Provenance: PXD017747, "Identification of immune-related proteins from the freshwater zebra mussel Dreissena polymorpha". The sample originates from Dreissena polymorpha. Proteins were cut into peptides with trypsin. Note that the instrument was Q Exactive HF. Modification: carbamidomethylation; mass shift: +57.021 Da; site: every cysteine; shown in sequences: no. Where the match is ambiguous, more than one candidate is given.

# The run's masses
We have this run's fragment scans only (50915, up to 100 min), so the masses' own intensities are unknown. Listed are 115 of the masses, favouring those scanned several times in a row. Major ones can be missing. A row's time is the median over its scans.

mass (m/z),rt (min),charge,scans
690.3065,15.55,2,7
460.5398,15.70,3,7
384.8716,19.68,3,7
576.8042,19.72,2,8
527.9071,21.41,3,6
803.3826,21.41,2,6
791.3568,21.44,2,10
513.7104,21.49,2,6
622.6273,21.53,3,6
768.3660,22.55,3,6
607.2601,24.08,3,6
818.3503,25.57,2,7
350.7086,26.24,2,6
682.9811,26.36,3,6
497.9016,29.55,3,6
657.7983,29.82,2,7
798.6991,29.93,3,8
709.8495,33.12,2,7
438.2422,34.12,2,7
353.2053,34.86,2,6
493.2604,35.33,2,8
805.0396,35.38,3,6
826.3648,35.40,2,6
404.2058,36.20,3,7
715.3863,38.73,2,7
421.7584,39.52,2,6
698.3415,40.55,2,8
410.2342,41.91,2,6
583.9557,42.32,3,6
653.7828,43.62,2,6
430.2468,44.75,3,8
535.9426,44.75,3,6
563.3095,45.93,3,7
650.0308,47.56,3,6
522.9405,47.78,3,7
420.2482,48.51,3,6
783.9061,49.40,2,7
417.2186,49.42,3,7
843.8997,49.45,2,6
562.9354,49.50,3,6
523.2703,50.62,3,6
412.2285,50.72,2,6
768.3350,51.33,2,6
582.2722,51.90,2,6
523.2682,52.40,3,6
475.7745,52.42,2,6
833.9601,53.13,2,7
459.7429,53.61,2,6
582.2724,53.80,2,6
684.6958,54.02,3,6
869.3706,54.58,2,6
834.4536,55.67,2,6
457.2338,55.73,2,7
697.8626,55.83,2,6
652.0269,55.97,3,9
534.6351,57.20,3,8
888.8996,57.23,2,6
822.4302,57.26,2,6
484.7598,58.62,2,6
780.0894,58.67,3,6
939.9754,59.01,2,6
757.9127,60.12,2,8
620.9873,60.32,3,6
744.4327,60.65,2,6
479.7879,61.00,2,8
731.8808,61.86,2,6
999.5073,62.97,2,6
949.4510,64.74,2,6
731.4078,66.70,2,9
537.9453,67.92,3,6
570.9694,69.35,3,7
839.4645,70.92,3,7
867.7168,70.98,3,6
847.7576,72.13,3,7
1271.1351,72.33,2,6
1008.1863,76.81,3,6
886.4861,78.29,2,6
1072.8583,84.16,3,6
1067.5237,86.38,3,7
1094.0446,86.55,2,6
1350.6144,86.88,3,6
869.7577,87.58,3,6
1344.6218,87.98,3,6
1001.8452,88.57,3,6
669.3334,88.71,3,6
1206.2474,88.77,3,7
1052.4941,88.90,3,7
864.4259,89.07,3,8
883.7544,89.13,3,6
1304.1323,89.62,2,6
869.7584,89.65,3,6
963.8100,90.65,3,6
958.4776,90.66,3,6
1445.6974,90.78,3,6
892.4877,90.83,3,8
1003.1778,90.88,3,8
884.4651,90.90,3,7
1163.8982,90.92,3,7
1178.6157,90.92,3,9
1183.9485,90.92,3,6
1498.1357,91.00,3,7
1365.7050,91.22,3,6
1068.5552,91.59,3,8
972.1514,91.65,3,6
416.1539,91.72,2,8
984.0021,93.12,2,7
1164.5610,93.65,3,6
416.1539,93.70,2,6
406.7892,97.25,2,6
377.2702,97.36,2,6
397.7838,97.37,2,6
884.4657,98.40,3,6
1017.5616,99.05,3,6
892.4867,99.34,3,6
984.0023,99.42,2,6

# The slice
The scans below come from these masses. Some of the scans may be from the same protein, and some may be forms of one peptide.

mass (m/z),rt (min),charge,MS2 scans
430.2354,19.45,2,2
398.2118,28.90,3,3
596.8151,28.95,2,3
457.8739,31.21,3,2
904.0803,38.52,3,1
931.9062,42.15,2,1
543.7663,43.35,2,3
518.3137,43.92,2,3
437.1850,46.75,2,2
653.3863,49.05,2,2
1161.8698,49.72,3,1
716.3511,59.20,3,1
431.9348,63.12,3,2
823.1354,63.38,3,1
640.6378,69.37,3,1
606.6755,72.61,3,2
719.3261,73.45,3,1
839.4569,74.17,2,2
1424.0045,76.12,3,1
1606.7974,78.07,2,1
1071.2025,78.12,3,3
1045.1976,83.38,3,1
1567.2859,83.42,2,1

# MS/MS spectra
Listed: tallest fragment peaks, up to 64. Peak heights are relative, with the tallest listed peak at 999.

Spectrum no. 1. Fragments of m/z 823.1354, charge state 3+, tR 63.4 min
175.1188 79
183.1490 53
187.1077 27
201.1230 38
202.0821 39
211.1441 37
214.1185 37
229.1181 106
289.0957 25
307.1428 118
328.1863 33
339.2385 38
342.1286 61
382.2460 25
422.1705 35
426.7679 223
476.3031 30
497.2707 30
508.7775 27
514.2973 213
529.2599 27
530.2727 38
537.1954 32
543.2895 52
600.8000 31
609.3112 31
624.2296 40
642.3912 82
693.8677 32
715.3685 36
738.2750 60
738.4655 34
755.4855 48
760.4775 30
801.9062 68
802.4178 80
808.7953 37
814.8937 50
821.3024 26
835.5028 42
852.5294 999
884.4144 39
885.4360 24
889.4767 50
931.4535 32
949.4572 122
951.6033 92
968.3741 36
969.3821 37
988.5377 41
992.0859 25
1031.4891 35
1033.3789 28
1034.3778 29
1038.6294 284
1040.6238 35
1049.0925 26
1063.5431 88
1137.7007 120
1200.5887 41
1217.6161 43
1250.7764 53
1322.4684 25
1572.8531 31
Top candidate: LDVNSYKEPK[Carbamyl]LVSVPLKPIER (probable)
From: Reelin (DPMN_004902, A0A9D4RW06)
Annotated peaks:
mz,ion
175.12,y(1)
514.30,y(4)
642.39,y(5)
852.53,y(7)
426.77,y(7)(2+)
951.60,y(8)
476.30,y(8)(2+)
1038.63,y(9)
1137.70,y(10)
1250.78,y(11)
229.12,b(2)
328.19,b(3)
529.26,b(5)
949.46,b(8)
1217.62,b(10)
609.31,b(10)(2+)
497.27,y(4)-17
835.50,y(7)-17
931.45,b(8)-18
1200.59,b(10)-17
600.80,b(10)-17(2+)
201.12,a(2)
183.15,int PL-28
187.11,int VS
202.08,int NS
211.14,int PL
214.12,int VN
339.24,int PLK
382.25,int PK[Carbamyl]L

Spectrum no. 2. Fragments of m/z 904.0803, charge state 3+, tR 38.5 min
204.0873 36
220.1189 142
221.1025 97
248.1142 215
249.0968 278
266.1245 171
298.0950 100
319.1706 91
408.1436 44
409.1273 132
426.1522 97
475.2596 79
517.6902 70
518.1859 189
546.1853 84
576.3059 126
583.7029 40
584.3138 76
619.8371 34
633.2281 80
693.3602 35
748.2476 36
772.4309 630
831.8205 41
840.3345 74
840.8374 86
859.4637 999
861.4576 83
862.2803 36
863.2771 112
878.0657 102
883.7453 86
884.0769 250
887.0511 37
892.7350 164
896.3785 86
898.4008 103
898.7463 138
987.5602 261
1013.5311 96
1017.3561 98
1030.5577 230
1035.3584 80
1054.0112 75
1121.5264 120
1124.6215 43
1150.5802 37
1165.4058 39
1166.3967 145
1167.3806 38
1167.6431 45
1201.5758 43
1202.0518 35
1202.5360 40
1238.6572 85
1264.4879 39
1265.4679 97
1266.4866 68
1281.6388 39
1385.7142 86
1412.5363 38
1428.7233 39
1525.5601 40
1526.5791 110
Top candidate: QHCHSDDTAMVFNHK[Carbamyl]SPVTGVGSR (possible)
From: Reelin (DPMN_004902, A0A9D4RW06), if the peptide is right
Annotated peaks:
mz,ion
319.17,y(3)
475.26,y(5)
576.31,y(6)
772.43,y(8)
859.46,y(9)
1030.56,y(10)
1167.64,y(11)
584.31,y(11)(2+)
1428.72,y(13)
266.12,b(2)
426.15,b(3)
840.84,b(14)(2+)
1013.53,y(10)-17
1150.58,y(11)-17
248.11,b(2)-18
249.10,b(2)-17
408.14,b(3)-18
409.13,b(3)-17
546.19,b(4)-17
633.23,b(5)-17
748.25,b(6)-17
862.28,b(7)-18
863.28,b(7)-17
1035.36,b(9)-17
517.69,b(9)-18(2+)
518.19,b(9)-17(2+)
1165.41,b(10)-18
1166.40,b(10)-17
583.70,b(10)-17(2+)
1264.49,b(11)-18
1265.47,b(11)-17
1412.54,b(12)-17
1526.58,b(13)-17
831.82,b(14)-18(2+)
898.40,prec-17(3+)
298.10,int HC

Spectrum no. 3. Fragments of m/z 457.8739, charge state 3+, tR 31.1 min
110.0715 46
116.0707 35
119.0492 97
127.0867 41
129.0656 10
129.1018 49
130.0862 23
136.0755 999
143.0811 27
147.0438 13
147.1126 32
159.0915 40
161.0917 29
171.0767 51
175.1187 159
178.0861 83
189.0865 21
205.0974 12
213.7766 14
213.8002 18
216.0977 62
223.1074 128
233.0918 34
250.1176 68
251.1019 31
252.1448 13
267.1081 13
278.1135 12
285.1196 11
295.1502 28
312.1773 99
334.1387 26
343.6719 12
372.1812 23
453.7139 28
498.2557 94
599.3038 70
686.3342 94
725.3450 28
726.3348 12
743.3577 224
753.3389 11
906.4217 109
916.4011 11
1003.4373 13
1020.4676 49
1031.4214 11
Top candidate: YSTNYGSTWHR (confident)
From: Reelin (DPMN_004902, A0A9D4RW06)
Annotated peaks:
mz,ion
175.12,y(1)
312.18,y(2)
498.26,y(3)
599.30,y(4)
686.33,y(5)
343.67,y(5)(2+)
743.36,y(6)
372.18,y(6)(2+)
906.42,y(7)
453.71,y(7)(2+)
1020.47,y(8)
251.10,b(2)
295.15,y(2)-17
725.35,y(6)-18
726.33,y(6)-17
1003.44,y(8)-17
233.09,b(2)-18
334.14,b(3)-18
223.11,a(2)
161.09,int ST-28
171.08,int ST-18
189.09,int ST
216.10,int TN
250.12,int NY-28
278.11,int NY
110.07,imm H
136.08,imm Y
159.09,imm W

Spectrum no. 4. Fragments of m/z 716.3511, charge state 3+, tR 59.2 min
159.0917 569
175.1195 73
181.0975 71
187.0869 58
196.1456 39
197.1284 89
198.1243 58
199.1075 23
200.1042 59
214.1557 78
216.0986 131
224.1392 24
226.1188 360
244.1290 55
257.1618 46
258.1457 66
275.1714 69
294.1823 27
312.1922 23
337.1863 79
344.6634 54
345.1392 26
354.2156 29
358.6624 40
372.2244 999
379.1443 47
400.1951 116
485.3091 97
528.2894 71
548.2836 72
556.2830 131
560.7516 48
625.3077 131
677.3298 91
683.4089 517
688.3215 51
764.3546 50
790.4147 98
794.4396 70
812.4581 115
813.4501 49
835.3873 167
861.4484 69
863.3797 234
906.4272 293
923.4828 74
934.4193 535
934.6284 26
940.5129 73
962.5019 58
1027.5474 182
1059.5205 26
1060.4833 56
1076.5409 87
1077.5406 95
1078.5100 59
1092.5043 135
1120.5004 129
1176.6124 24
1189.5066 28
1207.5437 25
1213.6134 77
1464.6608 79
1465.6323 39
Top candidate: ARGDGVCFAWSQEPTLPQK (confident)
From: Reelin (DPMN_004902, A0A9D4RW06)
Annotated peaks:
mz,ion
275.17,y(2)
372.22,y(3)
485.31,y(4)
683.41,y(6)
812.46,y(7)
940.51,y(8)
1027.55,y(9)
1213.61,y(10)
400.20,b(4)
556.28,b(6)
358.66,b(7)(2+)
863.38,b(8)
934.42,b(9)
1120.50,b(10)
560.75,b(10)(2+)
1207.54,b(11)
257.16,y(2)-18
258.15,y(2)-17
354.22,y(3)-18
794.44,y(7)-18
923.48,y(8)-17
1189.51,b(11)-18
528.29,a(6)
835.39,a(8)
906.43,a(9)
1092.50,a(10)
181.10,int PT-18
198.12,int PQ-28
199.11,int PT
216.10,int SQ
226.12,int PQ
294.18,int PTL-18
312.19,int PTL
345.14,int SQE
379.14,int CFA
159.09,imm W

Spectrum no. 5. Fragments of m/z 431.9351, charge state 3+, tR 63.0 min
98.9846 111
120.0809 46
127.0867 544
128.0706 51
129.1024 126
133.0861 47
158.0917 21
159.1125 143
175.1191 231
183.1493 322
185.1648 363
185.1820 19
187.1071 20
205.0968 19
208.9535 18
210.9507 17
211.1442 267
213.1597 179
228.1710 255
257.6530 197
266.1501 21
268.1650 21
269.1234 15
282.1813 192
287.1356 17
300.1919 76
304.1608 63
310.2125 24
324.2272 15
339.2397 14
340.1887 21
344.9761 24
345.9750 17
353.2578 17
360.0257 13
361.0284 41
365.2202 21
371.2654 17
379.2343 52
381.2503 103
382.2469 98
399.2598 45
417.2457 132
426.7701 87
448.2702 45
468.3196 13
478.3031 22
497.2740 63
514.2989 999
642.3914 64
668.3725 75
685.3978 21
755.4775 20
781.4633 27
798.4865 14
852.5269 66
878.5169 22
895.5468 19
Top candidate: LVSVPLK[Carbamyl]PIER (probable)
From: Reelin (DPMN_004902, A0A9D4RW06)
Annotated peaks:
mz,ion
175.12,y(1)
304.16,y(2)
417.25,y(3)
514.30,y(4)
257.65,y(4)(2+)
685.40,y(5)
798.49,y(6)
448.27,y(7)(2+)
213.16,b(2)
300.19,b(3)
399.26,b(4)
158.09,y(1)-17
287.14,y(2)-17
497.27,y(4)-17
668.37,y(5)-17
781.46,y(6)-17
878.52,y(7)-17
282.18,b(3)-18
381.25,b(4)-18
478.30,b(5)-18
185.16,a(2)
371.27,a(4)
159.11,int VS-28
183.15,int PL-28
187.11,int VS
211.14,int PL
310.21,int VPL
340.19,int PIE
382.25,int PLK[Carbamyl]

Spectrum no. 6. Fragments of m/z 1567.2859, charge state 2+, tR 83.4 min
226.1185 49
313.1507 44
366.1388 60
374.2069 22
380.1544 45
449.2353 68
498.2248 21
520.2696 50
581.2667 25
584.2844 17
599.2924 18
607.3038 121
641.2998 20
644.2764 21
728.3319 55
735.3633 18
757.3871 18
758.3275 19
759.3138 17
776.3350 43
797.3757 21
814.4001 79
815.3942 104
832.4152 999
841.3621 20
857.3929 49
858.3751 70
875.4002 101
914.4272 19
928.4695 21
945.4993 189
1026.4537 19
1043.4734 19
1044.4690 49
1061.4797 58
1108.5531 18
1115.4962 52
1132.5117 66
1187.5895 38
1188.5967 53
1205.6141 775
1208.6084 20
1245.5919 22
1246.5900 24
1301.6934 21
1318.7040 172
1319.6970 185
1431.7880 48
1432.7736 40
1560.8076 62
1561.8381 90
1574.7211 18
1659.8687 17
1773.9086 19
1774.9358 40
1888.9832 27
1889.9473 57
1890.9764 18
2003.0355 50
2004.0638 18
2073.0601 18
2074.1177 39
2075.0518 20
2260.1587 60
Top candidate: FSGGQGQNVWALDNVEILPYLPQSANTSK (confident)
From: Reelin (DPMN_004902, A0A9D4RW06)
Annotated peaks:
mz,ion
449.24,y(4)
520.27,y(5)
607.30,y(6)
735.36,y(7)
832.42,y(8)
945.50,y(9)
1108.55,y(10)
1205.61,y(11)
1318.70,y(12)
1431.79,y(13)
1560.81,y(14)
1659.87,y(15)
1773.91,y(16)
1888.98,y(17)
2073.06,y(19)
776.34,b(8)
875.40,b(9)
1061.48,b(10)
1132.51,b(11)
1245.59,b(12)
814.40,y(8)-18
815.39,y(8)-17
928.47,y(9)-17
1187.59,y(11)-18
1188.60,y(11)-17
1301.69,y(12)-17
644.28,b(7)-18
758.33,b(8)-18
759.31,b(8)-17
857.39,b(9)-18
858.38,b(9)-17
1043.47,b(10)-18
1044.47,b(10)-17
1115.50,b(11)-17
226.12,int PQ
313.15,int PQS
374.21,int LPY
1246.59,b(12)+i
1319.70,y(12)+i

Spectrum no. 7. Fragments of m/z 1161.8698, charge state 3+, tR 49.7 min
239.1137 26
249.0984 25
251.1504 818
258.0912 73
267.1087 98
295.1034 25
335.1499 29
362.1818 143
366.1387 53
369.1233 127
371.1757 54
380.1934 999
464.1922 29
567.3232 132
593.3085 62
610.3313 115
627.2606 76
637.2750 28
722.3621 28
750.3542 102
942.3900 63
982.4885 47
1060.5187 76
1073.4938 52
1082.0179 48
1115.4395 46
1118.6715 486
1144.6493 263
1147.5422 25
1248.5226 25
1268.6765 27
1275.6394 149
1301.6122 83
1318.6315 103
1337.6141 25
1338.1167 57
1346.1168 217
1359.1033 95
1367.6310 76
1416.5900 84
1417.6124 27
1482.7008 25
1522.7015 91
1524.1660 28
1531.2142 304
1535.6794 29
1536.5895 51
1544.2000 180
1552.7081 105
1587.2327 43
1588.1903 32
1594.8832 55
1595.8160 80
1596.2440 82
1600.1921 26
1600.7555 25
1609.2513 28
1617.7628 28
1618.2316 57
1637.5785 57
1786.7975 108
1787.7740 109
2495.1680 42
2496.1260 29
Top candidate: LHEPCLPAQCDAEYRPLDTHFHADTYK[Carbamyl]R (unlikely)
From: Reelin (DPMN_004902, A0A9D4RW06), if the peptide is right
Annotated peaks:
mz,ion
610.33,y(4)
1318.63,y(10)
1082.02,y(17)(2+)
1367.63,y(22)(2+)
1552.71,y(25)(2+)
251.15,b(2)
380.19,b(3)
637.28,b(5)
750.35,b(6)
593.31,y(4)-17
1301.61,y(10)-17
1359.10,y(22)-17(2+)
1544.20,y(25)-17(2+)
362.18,b(3)-18
722.36,a(6)
239.11,int TH
249.10,int HE-18
258.09,int PC
267.11,int HE
371.18,int PCL

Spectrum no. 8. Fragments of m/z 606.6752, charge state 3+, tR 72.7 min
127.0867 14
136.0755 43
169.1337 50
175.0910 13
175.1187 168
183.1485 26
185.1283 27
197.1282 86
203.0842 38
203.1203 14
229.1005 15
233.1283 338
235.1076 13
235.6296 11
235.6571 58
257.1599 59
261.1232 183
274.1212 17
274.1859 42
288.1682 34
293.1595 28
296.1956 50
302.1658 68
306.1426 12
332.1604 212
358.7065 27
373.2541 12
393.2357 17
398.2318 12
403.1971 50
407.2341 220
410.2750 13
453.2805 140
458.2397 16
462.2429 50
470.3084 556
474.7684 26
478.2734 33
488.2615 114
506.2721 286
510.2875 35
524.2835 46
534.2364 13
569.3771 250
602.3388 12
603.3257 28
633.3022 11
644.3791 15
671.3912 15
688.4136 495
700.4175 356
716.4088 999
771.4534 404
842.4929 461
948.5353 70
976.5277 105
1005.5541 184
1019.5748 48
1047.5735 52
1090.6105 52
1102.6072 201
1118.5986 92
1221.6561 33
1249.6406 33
Top candidate: RFTTPLPYAAMVPVVR (confident)
From: Reelin (DPMN_004902, A0A9D4RW06)
Annotated peaks:
mz,ion
175.12,y(1)
274.19,y(2)
373.25,y(3)
470.31,y(4)
235.66,y(4)(2+)
569.38,y(5)
700.42,y(6)
771.45,y(7)
842.49,y(8)
1005.55,y(9)
1102.61,y(10)
506.27,b(4)
603.33,b(5)
302.17,b(5)(2+)
716.41,b(6)
358.71,b(6)(2+)
407.23,b(7)(2+)
976.53,b(8)
524.28,b(9)(2+)
1118.60,b(10)
1249.64,b(11)
257.16,y(2)-17
453.28,y(4)-17
488.26,b(4)-18
293.16,b(5)-18(2+)
398.23,b(7)-18(2+)
478.27,a(4)
688.41,a(6)
948.54,a(8)
1090.61,a(10)
169.13,int VP-28
175.09,int AM-28
197.13,int VP
203.08,int AM
233.13,int PY-28
235.11,int YA
261.12,int PY
274.12,int AAM
296.20,int VPV
306.14,int YAA
332.16,int PYA
403.20,int PYAA
534.24,int PYAAM
633.30,int PYAAMV
136.08,imm Y

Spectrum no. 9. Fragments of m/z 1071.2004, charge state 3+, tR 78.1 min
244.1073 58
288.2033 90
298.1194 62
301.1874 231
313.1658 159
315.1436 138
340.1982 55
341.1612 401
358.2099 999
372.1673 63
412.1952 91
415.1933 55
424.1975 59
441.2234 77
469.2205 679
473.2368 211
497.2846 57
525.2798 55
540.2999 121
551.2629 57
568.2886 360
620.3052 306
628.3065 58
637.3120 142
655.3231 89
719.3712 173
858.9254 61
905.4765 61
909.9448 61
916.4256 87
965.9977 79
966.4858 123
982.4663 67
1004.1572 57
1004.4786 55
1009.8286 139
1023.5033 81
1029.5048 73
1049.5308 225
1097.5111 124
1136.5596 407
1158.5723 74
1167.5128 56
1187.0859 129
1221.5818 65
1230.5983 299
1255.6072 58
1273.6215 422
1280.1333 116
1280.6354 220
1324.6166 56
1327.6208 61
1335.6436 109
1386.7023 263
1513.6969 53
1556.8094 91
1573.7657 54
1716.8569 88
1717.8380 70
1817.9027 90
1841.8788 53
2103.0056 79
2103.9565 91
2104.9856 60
Top candidate: ALPGWQVSGGNVDLTCGIIHSGSSVVFDGPGK (confident)
From: Reelin (DPMN_004902, A0A9D4RW06)
Annotated peaks:
mz,ion
301.19,y(3)
358.21,y(4)
473.24,y(5)
620.31,y(6)
719.37,y(7)
905.48,y(9)
1049.53,y(11)
1136.56,y(12)
1273.62,y(13)
637.31,y(13)(2+)
1386.70,y(14)
1556.81,y(16)
1716.86,y(17)
858.93,y(17)(2+)
1817.90,y(18)
966.00,y(19)(2+)
1023.50,y(20)(2+)
1158.57,y(23)(2+)
1187.09,y(24)(2+)
1230.60,y(25)(2+)
1280.13,y(26)(2+)
1009.83,y(30)(3+)
525.28,b(5)
340.20,y(4)-18
1255.61,y(13)-18
628.31,y(13)-18(2+)
1221.58,y(25)-18(2+)
1335.64,y(27)-17(2+)
497.28,a(5)
244.11,int GW
315.14,int WQ
341.16,int PGW
372.17,int GWQ
469.22,int PGWQ
568.29,int PGWQV
655.32,int PGWQVS
1280.64,y(26)(2+)+i

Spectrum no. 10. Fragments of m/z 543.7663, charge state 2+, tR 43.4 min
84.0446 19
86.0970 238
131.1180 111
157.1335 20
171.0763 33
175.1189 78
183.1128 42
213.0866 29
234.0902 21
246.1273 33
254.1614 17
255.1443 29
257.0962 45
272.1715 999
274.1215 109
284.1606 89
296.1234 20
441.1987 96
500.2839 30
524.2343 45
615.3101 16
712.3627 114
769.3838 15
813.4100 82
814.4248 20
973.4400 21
Top candidate: ICTPDIDPR (confident)
From: Reelin (DPMN_004902, A0A9D4RW06)
Annotated peaks:
mz,ion
175.12,y(1)
272.17,y(2)
500.28,y(4)
615.31,y(5)
712.36,y(6)
813.41,y(7)
973.44,y(8)
274.12,b(2)
254.16,y(2)-18
255.14,y(2)-17
246.13,a(2)
213.09,int PD
441.20,int PDID
86.10,imm L/I

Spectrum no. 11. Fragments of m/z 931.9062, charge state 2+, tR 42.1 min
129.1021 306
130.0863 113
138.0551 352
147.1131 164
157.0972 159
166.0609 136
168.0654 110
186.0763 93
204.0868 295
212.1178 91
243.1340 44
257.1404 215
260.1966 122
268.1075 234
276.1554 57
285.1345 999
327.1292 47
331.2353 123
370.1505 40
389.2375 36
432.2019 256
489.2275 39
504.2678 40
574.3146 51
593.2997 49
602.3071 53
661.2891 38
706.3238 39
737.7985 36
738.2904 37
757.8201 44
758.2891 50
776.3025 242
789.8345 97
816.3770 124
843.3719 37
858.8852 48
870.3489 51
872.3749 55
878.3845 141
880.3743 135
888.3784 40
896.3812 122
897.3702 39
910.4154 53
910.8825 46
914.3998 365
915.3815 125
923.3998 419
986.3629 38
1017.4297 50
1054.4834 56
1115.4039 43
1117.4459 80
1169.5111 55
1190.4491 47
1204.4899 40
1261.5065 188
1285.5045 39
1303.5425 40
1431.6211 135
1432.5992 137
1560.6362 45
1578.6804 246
Top candidate: FHFGLGSGGCHSDDIEK (confident)
From: Reelin (DPMN_004902, A0A9D4RW06)
Annotated peaks:
mz,ion
147.11,y(1)
276.16,y(2)
389.24,y(3)
504.27,y(4)
706.32,y(6)
843.37,y(7)
1117.45,y(10)
1204.49,y(11)
1261.51,y(12)
1431.62,y(14)
1578.68,y(15)
789.83,y(15)(2+)
285.13,b(2)
432.20,b(3)
489.23,b(4)
602.31,b(5)
737.80,b(14)(2+)
129.10,y(1)-18
130.09,y(1)-17
257.14,a(2)
574.31,a(5)
923.40,prec-17(2+)
243.13,int IE

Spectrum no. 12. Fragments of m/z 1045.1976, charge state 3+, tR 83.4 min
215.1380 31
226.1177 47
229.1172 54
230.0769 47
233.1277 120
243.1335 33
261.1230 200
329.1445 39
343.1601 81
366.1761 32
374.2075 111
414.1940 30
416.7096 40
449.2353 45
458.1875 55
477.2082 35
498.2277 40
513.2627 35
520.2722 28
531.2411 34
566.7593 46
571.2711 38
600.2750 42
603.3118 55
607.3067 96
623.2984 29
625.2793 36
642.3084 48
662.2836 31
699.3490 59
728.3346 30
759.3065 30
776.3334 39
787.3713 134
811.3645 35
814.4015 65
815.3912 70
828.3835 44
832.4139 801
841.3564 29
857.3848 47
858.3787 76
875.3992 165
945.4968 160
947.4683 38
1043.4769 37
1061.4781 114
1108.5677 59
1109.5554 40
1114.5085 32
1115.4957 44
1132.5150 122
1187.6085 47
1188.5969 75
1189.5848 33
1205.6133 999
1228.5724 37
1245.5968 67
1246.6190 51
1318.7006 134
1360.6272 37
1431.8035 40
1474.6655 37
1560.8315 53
The same neutral mass as scan 6, in a different charge state and at about the same time. Shared peaks include scan 6's y(5), y(6), y(8), y(9), y(10), y(11), y(12) and y(14).
Top candidate: FSGGQGQNVWALDNVEILPYLPQSANTSK (probable)
From: Reelin (DPMN_004902, A0A9D4RW06)
Annotated peaks:
mz,ion
449.24,y(4)
520.27,y(5)
607.31,y(6)
832.41,y(8)
416.71,y(8)(2+)
945.50,y(9)
1108.57,y(10)
1205.61,y(11)
603.31,y(11)(2+)
1318.70,y(12)
1560.83,y(14)
477.21,b(5)
662.28,b(7)
776.33,b(8)
875.40,b(9)
1061.48,b(10)
1132.52,b(11)
1245.60,b(12)
1360.63,b(13)
1474.67,b(14)
814.40,y(8)-18
815.39,y(8)-17
1187.61,y(11)-18
1188.60,y(11)-17
759.31,b(8)-17
857.38,b(9)-18
858.38,b(9)-17
1043.48,b(10)-18
1114.51,b(11)-18
1115.50,b(11)-17
1228.57,b(12)-17
215.14,int EI-28
226.12,int PQ
229.12,int LD
230.08,int DN
233.13,int PY-28
243.13,int EI
261.12,int PY
329.14,int DNV
343.16,int LDN
374.21,int LPY
458.19,int DNVE
498.23,int PQSAN

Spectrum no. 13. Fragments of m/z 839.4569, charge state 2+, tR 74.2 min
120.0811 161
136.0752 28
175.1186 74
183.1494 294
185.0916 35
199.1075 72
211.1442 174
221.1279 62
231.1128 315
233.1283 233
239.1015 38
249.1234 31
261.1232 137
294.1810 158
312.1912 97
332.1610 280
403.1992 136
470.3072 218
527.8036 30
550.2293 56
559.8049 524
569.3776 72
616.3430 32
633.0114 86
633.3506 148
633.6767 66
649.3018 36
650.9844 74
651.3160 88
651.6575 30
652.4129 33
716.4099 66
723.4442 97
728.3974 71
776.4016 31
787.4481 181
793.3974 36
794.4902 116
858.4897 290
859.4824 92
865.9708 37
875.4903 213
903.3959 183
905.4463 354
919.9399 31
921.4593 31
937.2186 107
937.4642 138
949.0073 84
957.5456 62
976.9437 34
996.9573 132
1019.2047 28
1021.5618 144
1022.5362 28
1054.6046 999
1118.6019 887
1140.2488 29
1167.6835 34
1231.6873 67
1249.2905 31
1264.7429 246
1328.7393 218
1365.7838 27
Relative to scan 8, this peptide measures about 140.10 Da lighter. The peaks in common include that scan's y(1), y(4) and y(5).
Top candidate: FTTPLPYAAM[Oxidation]VPVVR (confident)
From: Reelin (DPMN_004902, A0A9D4RW06)
Annotated peaks:
mz,ion
175.12,y(1)
470.31,y(4)
569.38,y(5)
716.41,y(6)
787.45,y(7)
858.49,y(8)
1118.60,y(10)
559.80,y(10)(2+)
1231.69,y(11)
616.34,y(11)(2+)
1328.74,y(12)
249.12,b(2)
652.41,y(6)-64
794.49,y(8)-64
957.55,y(9)-64
1054.60,y(10)-64
527.80,y(10)-64(2+)
1167.68,y(11)-64
1264.74,y(12)-64
1365.78,y(13)-64
231.11,b(2)-18
332.16,b(3)-18
221.13,a(2)
183.15,int PL-28
199.11,int TP
211.14,int PL
233.13,int PY-28
261.12,int PY
294.18,int TPL-18
312.19,int TPL
403.20,int PYAA
550.23,int PYAAM[Oxidation]
649.30,int PYAAM[Oxidation]V
120.08,imm F
136.08,imm Y

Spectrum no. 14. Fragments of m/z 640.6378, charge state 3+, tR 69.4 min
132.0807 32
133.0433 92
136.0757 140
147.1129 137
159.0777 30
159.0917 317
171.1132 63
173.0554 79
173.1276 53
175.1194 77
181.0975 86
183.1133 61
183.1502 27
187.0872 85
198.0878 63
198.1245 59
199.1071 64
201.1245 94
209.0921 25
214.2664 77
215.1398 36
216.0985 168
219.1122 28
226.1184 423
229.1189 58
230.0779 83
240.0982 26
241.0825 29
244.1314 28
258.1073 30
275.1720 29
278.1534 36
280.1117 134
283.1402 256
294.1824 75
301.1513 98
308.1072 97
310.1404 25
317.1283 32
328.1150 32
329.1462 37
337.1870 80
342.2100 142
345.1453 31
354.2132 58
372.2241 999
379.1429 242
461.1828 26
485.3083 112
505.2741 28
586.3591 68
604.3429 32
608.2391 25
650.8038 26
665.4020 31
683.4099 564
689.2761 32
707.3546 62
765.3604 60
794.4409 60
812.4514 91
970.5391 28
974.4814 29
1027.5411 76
Against scan 4, the neutral mass is about 227.14 Da lighter. Shared peaks include that scan's y(2), y(3), y(4), y(6), y(7) and y(9). Moved by the same mass: scan 4's b(4) to 173.06 (b(2) here), b(6) to 329.15 (b(4) here).
Top candidate: GDGVCFAWSQEPTLPQK (confident)
From: Reelin (DPMN_004902, A0A9D4RW06)
Annotated peaks:
mz,ion
147.11,y(1)
275.17,y(2)
372.22,y(3)
485.31,y(4)
586.36,y(5)
683.41,y(6)
342.21,y(6)(2+)
812.45,y(7)
1027.54,y(9)
173.06,b(2)
230.08,b(3)
329.15,b(4)
354.21,y(3)-18
665.40,y(6)-18
794.44,y(7)-18
505.27,y(9)-18(2+)
689.28,b(7)-18
301.15,a(4)
171.11,int PT-28
181.10,int PT-18
198.09,int SQ-18
198.12,int PQ-28
199.11,int PT
215.14,int TL
216.10,int SQ
219.11,int FA
226.12,int PQ
240.10,int QE-18
258.11,int QE
280.11,int CF-28
308.11,int CF
317.13,int GVC
379.14,int CFA
133.04,imm C(cam)
159.09,imm W

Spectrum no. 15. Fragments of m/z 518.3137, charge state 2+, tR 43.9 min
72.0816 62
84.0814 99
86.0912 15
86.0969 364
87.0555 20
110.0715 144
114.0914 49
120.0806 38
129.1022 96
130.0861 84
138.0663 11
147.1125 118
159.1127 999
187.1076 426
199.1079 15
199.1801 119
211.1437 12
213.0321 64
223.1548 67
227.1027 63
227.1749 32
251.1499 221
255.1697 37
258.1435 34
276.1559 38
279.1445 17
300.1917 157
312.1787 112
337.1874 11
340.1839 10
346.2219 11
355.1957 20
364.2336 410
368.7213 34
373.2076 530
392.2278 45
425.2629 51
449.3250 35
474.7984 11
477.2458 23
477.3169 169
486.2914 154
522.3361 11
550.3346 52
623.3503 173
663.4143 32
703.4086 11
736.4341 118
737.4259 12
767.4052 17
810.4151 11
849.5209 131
Top candidate: SVLIHLPEK (confident)
From: Reelin (DPMN_004902, A0A9D4RW06)
Annotated peaks:
mz,ion
147.11,y(1)
276.16,y(2)
373.21,y(3)
486.29,y(4)
623.35,y(5)
312.18,y(5)(2+)
736.43,y(6)
368.72,y(6)(2+)
849.52,y(7)
425.26,y(7)(2+)
474.80,y(8)(2+)
187.11,b(2)
300.19,b(3)
550.33,b(5)
663.41,b(6)
129.10,y(1)-18
130.09,y(1)-17
258.14,y(2)-18
355.20,y(3)-18
159.11,a(2)
522.34,a(5)
199.11,int PE-28
199.18,int LI-28
211.14,int LP
223.15,int IH-28
227.10,int PE
227.17,int LI
251.15,int IH
340.18,int LPE
364.23,int LIH
477.25,int HLPE
477.32,int LIHL
72.08,imm V
84.08,imm K-17
86.10,imm L/I
110.07,imm H

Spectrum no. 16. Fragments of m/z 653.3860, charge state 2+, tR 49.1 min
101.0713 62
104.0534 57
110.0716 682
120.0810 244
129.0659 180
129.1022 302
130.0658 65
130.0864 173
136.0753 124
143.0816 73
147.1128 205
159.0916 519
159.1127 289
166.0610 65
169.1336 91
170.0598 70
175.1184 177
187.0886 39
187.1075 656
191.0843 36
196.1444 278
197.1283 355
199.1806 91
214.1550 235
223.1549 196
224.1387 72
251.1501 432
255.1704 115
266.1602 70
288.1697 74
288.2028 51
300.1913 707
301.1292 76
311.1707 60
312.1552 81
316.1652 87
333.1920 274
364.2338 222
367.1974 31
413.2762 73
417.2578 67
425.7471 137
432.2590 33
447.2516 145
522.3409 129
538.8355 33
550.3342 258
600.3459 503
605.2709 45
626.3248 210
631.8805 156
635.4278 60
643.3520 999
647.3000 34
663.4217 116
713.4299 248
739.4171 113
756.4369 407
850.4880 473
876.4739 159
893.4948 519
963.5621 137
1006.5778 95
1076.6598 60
Relative to scan 15, this peptide measures about 270.14 Da heavier. Shared peaks include scan 15's b(2), b(3), b(5) and b(6). Moved by the same mass, divided by the ion's charge: scan 15's y(1) to 417.26 (y(3) here), y(3) to 643.35 (y(5) here), y(4) to 756.44 (y(6) here), y(5) to 893.49 (y(7) here), y(5)(2+) to 447.25 (y(7)(2+) here).
Top candidate: SVLIHLPEK[Carbamyl]AR (probable)
From: Reelin (DPMN_004902, A0A9D4RW06)
Annotated peaks:
mz,ion
175.12,y(1)
417.26,y(3)
643.35,y(5)
756.44,y(6)
893.49,y(7)
447.25,y(7)(2+)
1006.58,y(8)
187.11,b(2)
300.19,b(3)
413.28,b(4)
550.33,b(5)
663.42,b(6)
626.32,y(5)-17
876.47,y(7)-17
159.11,a(2)
522.34,a(5)
635.43,a(6)
223.15,int IH-28
251.15,int IH
364.23,int LIH
110.07,imm H

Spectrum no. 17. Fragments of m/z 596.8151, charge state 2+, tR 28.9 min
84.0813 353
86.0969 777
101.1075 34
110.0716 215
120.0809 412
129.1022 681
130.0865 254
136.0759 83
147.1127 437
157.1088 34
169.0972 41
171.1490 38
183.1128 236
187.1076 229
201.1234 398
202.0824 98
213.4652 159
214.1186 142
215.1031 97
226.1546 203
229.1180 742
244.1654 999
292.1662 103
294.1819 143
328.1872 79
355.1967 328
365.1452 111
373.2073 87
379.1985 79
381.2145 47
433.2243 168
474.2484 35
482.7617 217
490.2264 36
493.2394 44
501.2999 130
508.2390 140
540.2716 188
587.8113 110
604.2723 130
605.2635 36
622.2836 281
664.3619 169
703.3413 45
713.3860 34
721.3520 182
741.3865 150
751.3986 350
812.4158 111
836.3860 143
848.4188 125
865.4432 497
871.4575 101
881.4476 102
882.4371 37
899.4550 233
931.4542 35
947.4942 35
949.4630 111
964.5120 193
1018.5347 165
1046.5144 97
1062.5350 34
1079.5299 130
Against scan 1, the neutral mass is about 1274.77 Da lighter. The peaks in common include that scan's b(2), b(3) and b(8).
Top candidate: LDVNSYKEPK (confident)
From: Reelin (DPMN_004902, A0A9D4RW06)
Annotated peaks:
mz,ion
147.11,y(1)
244.17,y(2)
373.21,y(3)
501.30,y(4)
664.36,y(5)
751.40,y(6)
865.44,y(7)
433.22,y(7)(2+)
964.51,y(8)
482.76,y(8)(2+)
1079.53,y(9)
540.27,y(9)(2+)
229.12,b(2)
328.19,b(3)
949.46,b(8)
1046.51,b(9)
129.10,y(1)-18
130.09,y(1)-17
226.15,y(2)-18
355.20,y(3)-18
848.42,y(7)-17
474.25,y(8)-17(2+)
931.45,b(8)-18
201.12,a(2)
587.81,prec-18(2+)
187.11,int DV-28
202.08,int NS
214.12,int VN
215.10,int DV
292.17,int YK
365.15,int NSY
379.20,int SYK
493.24,int NSYK
508.24,int SYKE
84.08,imm K-17
86.10,imm L/I
101.11,imm K
136.08,imm Y

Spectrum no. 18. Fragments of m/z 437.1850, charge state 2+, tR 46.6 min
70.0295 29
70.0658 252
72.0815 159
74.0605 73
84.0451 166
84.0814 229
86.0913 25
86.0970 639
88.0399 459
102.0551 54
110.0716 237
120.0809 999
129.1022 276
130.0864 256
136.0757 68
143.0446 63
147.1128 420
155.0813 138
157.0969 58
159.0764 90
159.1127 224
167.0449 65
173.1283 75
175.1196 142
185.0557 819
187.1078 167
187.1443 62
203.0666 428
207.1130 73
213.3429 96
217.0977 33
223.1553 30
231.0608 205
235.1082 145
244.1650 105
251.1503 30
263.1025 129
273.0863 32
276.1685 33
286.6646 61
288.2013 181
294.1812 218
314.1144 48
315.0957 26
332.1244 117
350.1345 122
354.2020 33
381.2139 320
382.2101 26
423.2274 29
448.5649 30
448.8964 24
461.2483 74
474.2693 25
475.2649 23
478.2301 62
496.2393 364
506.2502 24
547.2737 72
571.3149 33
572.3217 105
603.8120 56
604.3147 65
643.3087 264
Top candidate: DDFDSFK (confident)
From: Reelin (DPMN_004902, A0A9D4RW06)
Annotated peaks:
mz,ion
147.11,y(1)
294.18,y(2)
381.21,y(3)
496.24,y(4)
643.31,y(5)
231.06,b(2)
129.10,y(1)-18
130.09,y(1)-17
276.17,y(2)-18
478.23,y(4)-18
88.04,a(1)
203.07,a(2)
350.13,a(3)
207.11,int SF-28
217.10,int SF-18
235.11,int SF
263.10,int DF
84.08,imm K-17
120.08,imm F

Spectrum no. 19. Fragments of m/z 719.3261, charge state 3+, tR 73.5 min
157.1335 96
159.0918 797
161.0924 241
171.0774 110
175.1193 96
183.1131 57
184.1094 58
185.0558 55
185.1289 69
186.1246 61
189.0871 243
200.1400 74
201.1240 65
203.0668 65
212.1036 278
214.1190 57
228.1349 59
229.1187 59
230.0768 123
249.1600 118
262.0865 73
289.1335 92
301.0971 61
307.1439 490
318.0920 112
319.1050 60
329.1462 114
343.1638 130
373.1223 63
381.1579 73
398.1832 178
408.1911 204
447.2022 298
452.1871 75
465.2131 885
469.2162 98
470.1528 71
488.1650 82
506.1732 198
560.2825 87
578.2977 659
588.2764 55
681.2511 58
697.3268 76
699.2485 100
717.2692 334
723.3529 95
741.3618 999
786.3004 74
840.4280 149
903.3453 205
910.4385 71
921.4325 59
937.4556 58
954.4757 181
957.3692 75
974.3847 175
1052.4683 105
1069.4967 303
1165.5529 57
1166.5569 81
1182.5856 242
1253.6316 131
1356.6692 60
Top candidate: TSSDDPNWALDNVYIGTCK (confident)
From: Reelin (DPMN_004902, A0A9D4RW06)
Annotated peaks:
mz,ion
307.14,y(2)
408.19,y(3)
465.21,y(4)
578.30,y(5)
741.36,y(6)
840.43,y(7)
954.48,y(8)
1069.50,y(9)
1182.59,y(10)
1253.63,y(11)
189.09,b(2)
506.17,b(5)
717.27,b(7)
903.35,b(8)
974.38,b(9)
289.13,y(2)-18
447.20,y(4)-18
560.28,y(5)-18
723.35,y(6)-18
1052.47,y(9)-17
1165.55,y(10)-17
171.08,b(2)-18
488.17,b(5)-18
161.09,a(2)
157.13,int AL-28
184.11,int PN-28
185.06,int SD-18
185.13,int AL
186.12,int NV-28
201.12,int LD-28
203.07,int SD
212.10,int PN
214.12,int NV
229.12,int LD
230.08,int DN
262.09,int TC
301.10,int GTC-18
318.09,int SDD
319.11,int GTC
329.15,int DNV
343.16,int LDN
398.18,int PNW
469.22,int PNWA
697.33,int PNWALD
159.09,imm W
1166.56,y(10)-17+i

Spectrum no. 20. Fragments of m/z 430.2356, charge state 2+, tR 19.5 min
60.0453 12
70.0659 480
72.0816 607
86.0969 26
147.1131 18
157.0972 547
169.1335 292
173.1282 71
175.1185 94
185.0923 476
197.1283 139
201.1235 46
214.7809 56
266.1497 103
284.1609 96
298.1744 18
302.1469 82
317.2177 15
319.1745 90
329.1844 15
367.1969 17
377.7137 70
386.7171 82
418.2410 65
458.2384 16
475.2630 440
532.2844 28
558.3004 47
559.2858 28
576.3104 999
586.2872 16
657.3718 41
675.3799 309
Top candidate: SPVTGVGSR (confident)
From: Reelin (DPMN_004902, A0A9D4RW06)
Annotated peaks:
mz,ion
175.12,y(1)
319.17,y(3)
418.24,y(4)
475.26,y(5)
576.31,y(6)
675.38,y(7)
386.72,y(8)(2+)
185.09,b(2)
284.16,b(3)
302.15,y(3)-17
458.24,y(5)-17
558.30,y(6)-18
559.29,y(6)-17
657.37,y(7)-18
329.18,y(7)-18(2+)
377.71,y(8)-18(2+)
266.15,b(3)-18
367.20,b(4)-18
60.05,a(1)
157.10,a(2)
169.13,int PV-28
173.13,int VT-28
197.13,int PV
201.12,int VT
298.17,int PVT
70.07,imm P
72.08,imm V

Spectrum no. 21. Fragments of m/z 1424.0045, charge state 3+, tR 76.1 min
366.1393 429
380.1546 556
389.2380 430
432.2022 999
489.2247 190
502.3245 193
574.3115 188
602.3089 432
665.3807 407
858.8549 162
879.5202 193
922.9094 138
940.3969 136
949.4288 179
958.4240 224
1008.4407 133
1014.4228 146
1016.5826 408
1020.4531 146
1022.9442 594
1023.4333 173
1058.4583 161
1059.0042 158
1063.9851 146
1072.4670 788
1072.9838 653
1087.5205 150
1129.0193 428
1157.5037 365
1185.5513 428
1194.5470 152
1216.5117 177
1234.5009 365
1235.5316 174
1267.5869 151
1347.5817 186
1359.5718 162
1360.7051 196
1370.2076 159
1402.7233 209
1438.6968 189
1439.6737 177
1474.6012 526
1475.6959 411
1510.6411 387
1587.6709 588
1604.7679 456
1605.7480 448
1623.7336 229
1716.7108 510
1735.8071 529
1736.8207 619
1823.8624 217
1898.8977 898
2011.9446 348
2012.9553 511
Top candidate: FHFGLGSGGCHSDDIEKAEVIIYMEDTNEHTIYIIEK via the M+2 peak (confident)
From: Reelin (DPMN_004902, A0A9D4RW06)
Annotated peaks:
mz,ion
389.24,y(3)
502.32,y(4)
665.38,y(5)
879.52,y(7)
1016.58,y(8)
1360.71,y(11)
1604.77,y(13)
1735.81,y(14)
1898.90,y(15)
2011.94,y(16)
432.20,b(3)
489.22,b(4)
602.31,b(5)
1020.45,b(10)
1157.50,b(11)
1359.57,b(13)
1474.60,b(14)
1587.67,b(15)
1716.71,b(16)
858.85,b(16)(2+)
922.91,b(17)(2+)
958.42,b(18)(2+)
1022.94,b(19)(2+)
1072.47,b(20)(2+)
1129.02,b(21)(2+)
1185.55,b(22)(2+)
949.43,b(18)-18(2+)
1014.42,b(19)-17(2+)
1063.99,b(20)-17(2+)
574.31,a(5)
1736.82,y(14)+i
2012.96,y(16)+i

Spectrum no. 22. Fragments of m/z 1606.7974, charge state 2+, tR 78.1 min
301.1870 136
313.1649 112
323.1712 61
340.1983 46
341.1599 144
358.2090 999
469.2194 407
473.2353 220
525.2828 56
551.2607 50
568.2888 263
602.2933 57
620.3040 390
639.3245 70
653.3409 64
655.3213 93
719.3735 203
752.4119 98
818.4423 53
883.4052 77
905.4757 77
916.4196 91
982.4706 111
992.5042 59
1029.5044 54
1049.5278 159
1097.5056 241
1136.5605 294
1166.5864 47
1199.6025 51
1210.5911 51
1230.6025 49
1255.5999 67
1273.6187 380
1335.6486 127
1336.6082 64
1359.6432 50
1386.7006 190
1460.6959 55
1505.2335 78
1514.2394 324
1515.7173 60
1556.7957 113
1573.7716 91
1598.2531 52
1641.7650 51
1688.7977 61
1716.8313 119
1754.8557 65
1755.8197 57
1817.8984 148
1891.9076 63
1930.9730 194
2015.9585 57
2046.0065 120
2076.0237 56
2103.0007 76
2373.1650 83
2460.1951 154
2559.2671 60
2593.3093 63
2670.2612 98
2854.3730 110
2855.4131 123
Top candidate: ALPGWQVSGGNVDLTCGIIHSGSSVVFDGPGK via the M+1 peak (confident)
From: Reelin (DPMN_004902, A0A9D4RW06)
Annotated peaks:
mz,ion
301.19,y(3)
358.21,y(4)
473.24,y(5)
620.30,y(6)
719.37,y(7)
818.44,y(8)
905.48,y(9)
992.50,y(10)
1049.53,y(11)
1136.56,y(12)
1273.62,y(13)
1386.70,y(14)
1556.80,y(16)
1716.83,y(17)
1817.90,y(18)
1930.97,y(19)
2046.01,y(20)
2373.17,y(24)
2460.20,y(25)
1230.60,y(25)(2+)
2559.27,y(26)
1514.24,y(30)(2+)
525.28,b(5)
653.34,b(6)
752.41,b(7)
1166.59,b(12)
2076.02,b(20)
2854.37,b(28)
340.20,y(4)-18
602.29,y(6)-18
1255.60,y(13)-18
2670.26,y(27)-17
1335.65,y(27)-17(2+)
2855.41,y(28)-18
1505.23,y(30)-18(2+)
1029.50,b(20)-18(2+)
341.16,int PGW
469.22,int PGWQ
568.29,int PGWQV
655.32,int PGWQVS

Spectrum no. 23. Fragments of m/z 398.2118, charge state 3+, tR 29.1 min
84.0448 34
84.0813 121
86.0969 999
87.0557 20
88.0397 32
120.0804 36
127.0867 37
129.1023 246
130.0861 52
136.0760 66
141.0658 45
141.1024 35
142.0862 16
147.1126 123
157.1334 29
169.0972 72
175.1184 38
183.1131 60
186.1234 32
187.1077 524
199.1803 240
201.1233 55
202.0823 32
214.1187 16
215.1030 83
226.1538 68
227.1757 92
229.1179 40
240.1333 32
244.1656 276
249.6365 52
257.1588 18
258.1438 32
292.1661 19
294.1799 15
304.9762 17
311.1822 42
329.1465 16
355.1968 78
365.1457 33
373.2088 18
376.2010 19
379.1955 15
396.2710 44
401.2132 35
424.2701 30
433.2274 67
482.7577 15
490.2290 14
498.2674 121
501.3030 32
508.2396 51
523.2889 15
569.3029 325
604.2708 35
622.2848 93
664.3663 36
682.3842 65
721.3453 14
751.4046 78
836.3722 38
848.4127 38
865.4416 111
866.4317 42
The same neutral mass as scan 17, at another charge and at about the same time. The peaks in common include that scan's y(2), y(3), y(4), y(5), y(6), y(7), y(7)(2+) and y(8)(2+).
Top candidate: LDVNSYKEPK (confident)
From: Reelin (DPMN_004902, A0A9D4RW06)
Annotated peaks:
mz,ion
147.11,y(1)
244.17,y(2)
373.21,y(3)
187.11,y(3)(2+)
501.30,y(4)
664.37,y(5)
751.40,y(6)
376.20,y(6)(2+)
865.44,y(7)
433.23,y(7)(2+)
482.76,y(8)(2+)
229.12,b(2)
129.10,y(1)-18
130.09,y(1)-17
226.15,y(2)-18
355.20,y(3)-18
848.41,y(7)-17
201.12,a(2)
186.12,int VN-28
202.08,int NS
214.12,int VN
215.10,int DV
240.13,int KE-18
258.14,int KE
292.17,int YK
329.15,int DVN
365.15,int NSY
379.20,int SYK
508.24,int SYKE
84.04,imm E-18
84.08,imm K-17
86.10,imm L/I
87.06,imm N
88.04,imm D
136.08,imm Y

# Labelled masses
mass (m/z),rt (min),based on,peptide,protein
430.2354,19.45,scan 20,SPVTGVGSR,Reelin (A0A9D4RW06)
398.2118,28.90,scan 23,LDVNSYKEPK,Reelin (A0A9D4RW06)
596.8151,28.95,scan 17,LDVNSYKEPK,Reelin (A0A9D4RW06)
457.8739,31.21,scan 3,YSTNYGSTWHR,Reelin (A0A9D4RW06)
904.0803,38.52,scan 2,QHCHSDDTAMVFNHK[Carbamyl]SPVTGVGSR (only a guess),"Reelin (A0A9D4RW06), if the peptide is right"
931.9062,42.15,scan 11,FHFGLGSGGCHSDDIEK,Reelin (A0A9D4RW06)
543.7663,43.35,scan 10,ICTPDIDPR,Reelin (A0A9D4RW06)
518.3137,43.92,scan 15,SVLIHLPEK,Reelin (A0A9D4RW06)
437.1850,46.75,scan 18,DDFDSFK,Reelin (A0A9D4RW06)
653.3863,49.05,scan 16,SVLIHLPEK[Carbamyl]AR,Reelin (A0A9D4RW06)
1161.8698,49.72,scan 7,LHEPCLPAQCDAEYRPLDTHFHADTYK[Carbamyl]R (only a guess),"Reelin (A0A9D4RW06), if the peptide is right"
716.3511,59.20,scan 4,ARGDGVCFAWSQEPTLPQK,Reelin (A0A9D4RW06)
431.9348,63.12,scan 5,LVSVPLK[Carbamyl]PIER,Reelin (A0A9D4RW06)
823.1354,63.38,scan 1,LDVNSYKEPK[Carbamyl]LVSVPLKPIER,Reelin (A0A9D4RW06)
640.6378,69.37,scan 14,GDGVCFAWSQEPTLPQK,Reelin (A0A9D4RW06)
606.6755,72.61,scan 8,RFTTPLPYAAMVPVVR,Reelin (A0A9D4RW06)
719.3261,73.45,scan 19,TSSDDPNWALDNVYIGTCK,Reelin (A0A9D4RW06)
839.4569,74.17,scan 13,FTTPLPYAAM[Oxidation]VPVVR,Reelin (A0A9D4RW06)
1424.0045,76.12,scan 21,FHFGLGSGGCHSDDIEKAEVIIYMEDTNEHTIYIIEK via the M+2 peak,Reelin (A0A9D4RW06)
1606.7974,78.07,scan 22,ALPGWQVSGGNVDLTCGIIHSGSSVVFDGPGK via the M+1 peak,Reelin (A0A9D4RW06)
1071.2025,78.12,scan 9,ALPGWQVSGGNVDLTCGIIHSGSSVVFDGPGK,Reelin (A0A9D4RW06)
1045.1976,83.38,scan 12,FSGGQGQNVWALDNVEILPYLPQSANTSK,Reelin (A0A9D4RW06)
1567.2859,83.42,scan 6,FSGGQGQNVWALDNVEILPYLPQSANTSK,Reelin (A0A9D4RW06)

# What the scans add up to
- Scans 1, 3, 4, 5, 6, 8, 9, 10, 11, 12, 13, 14, 15, 16, 17, 18, 19, 20, 21, 22 and 23: 18 peptides of Reelin (DPMN_004902, A0A9D4RW06). These scans cover residues 191-197, 296-323, 506-514, 537-568, 572-580, 587-644, 656-684, 709-719, 750-765 and 771-789 of its 1178 residues. Scans 2 and 7 may belong here too.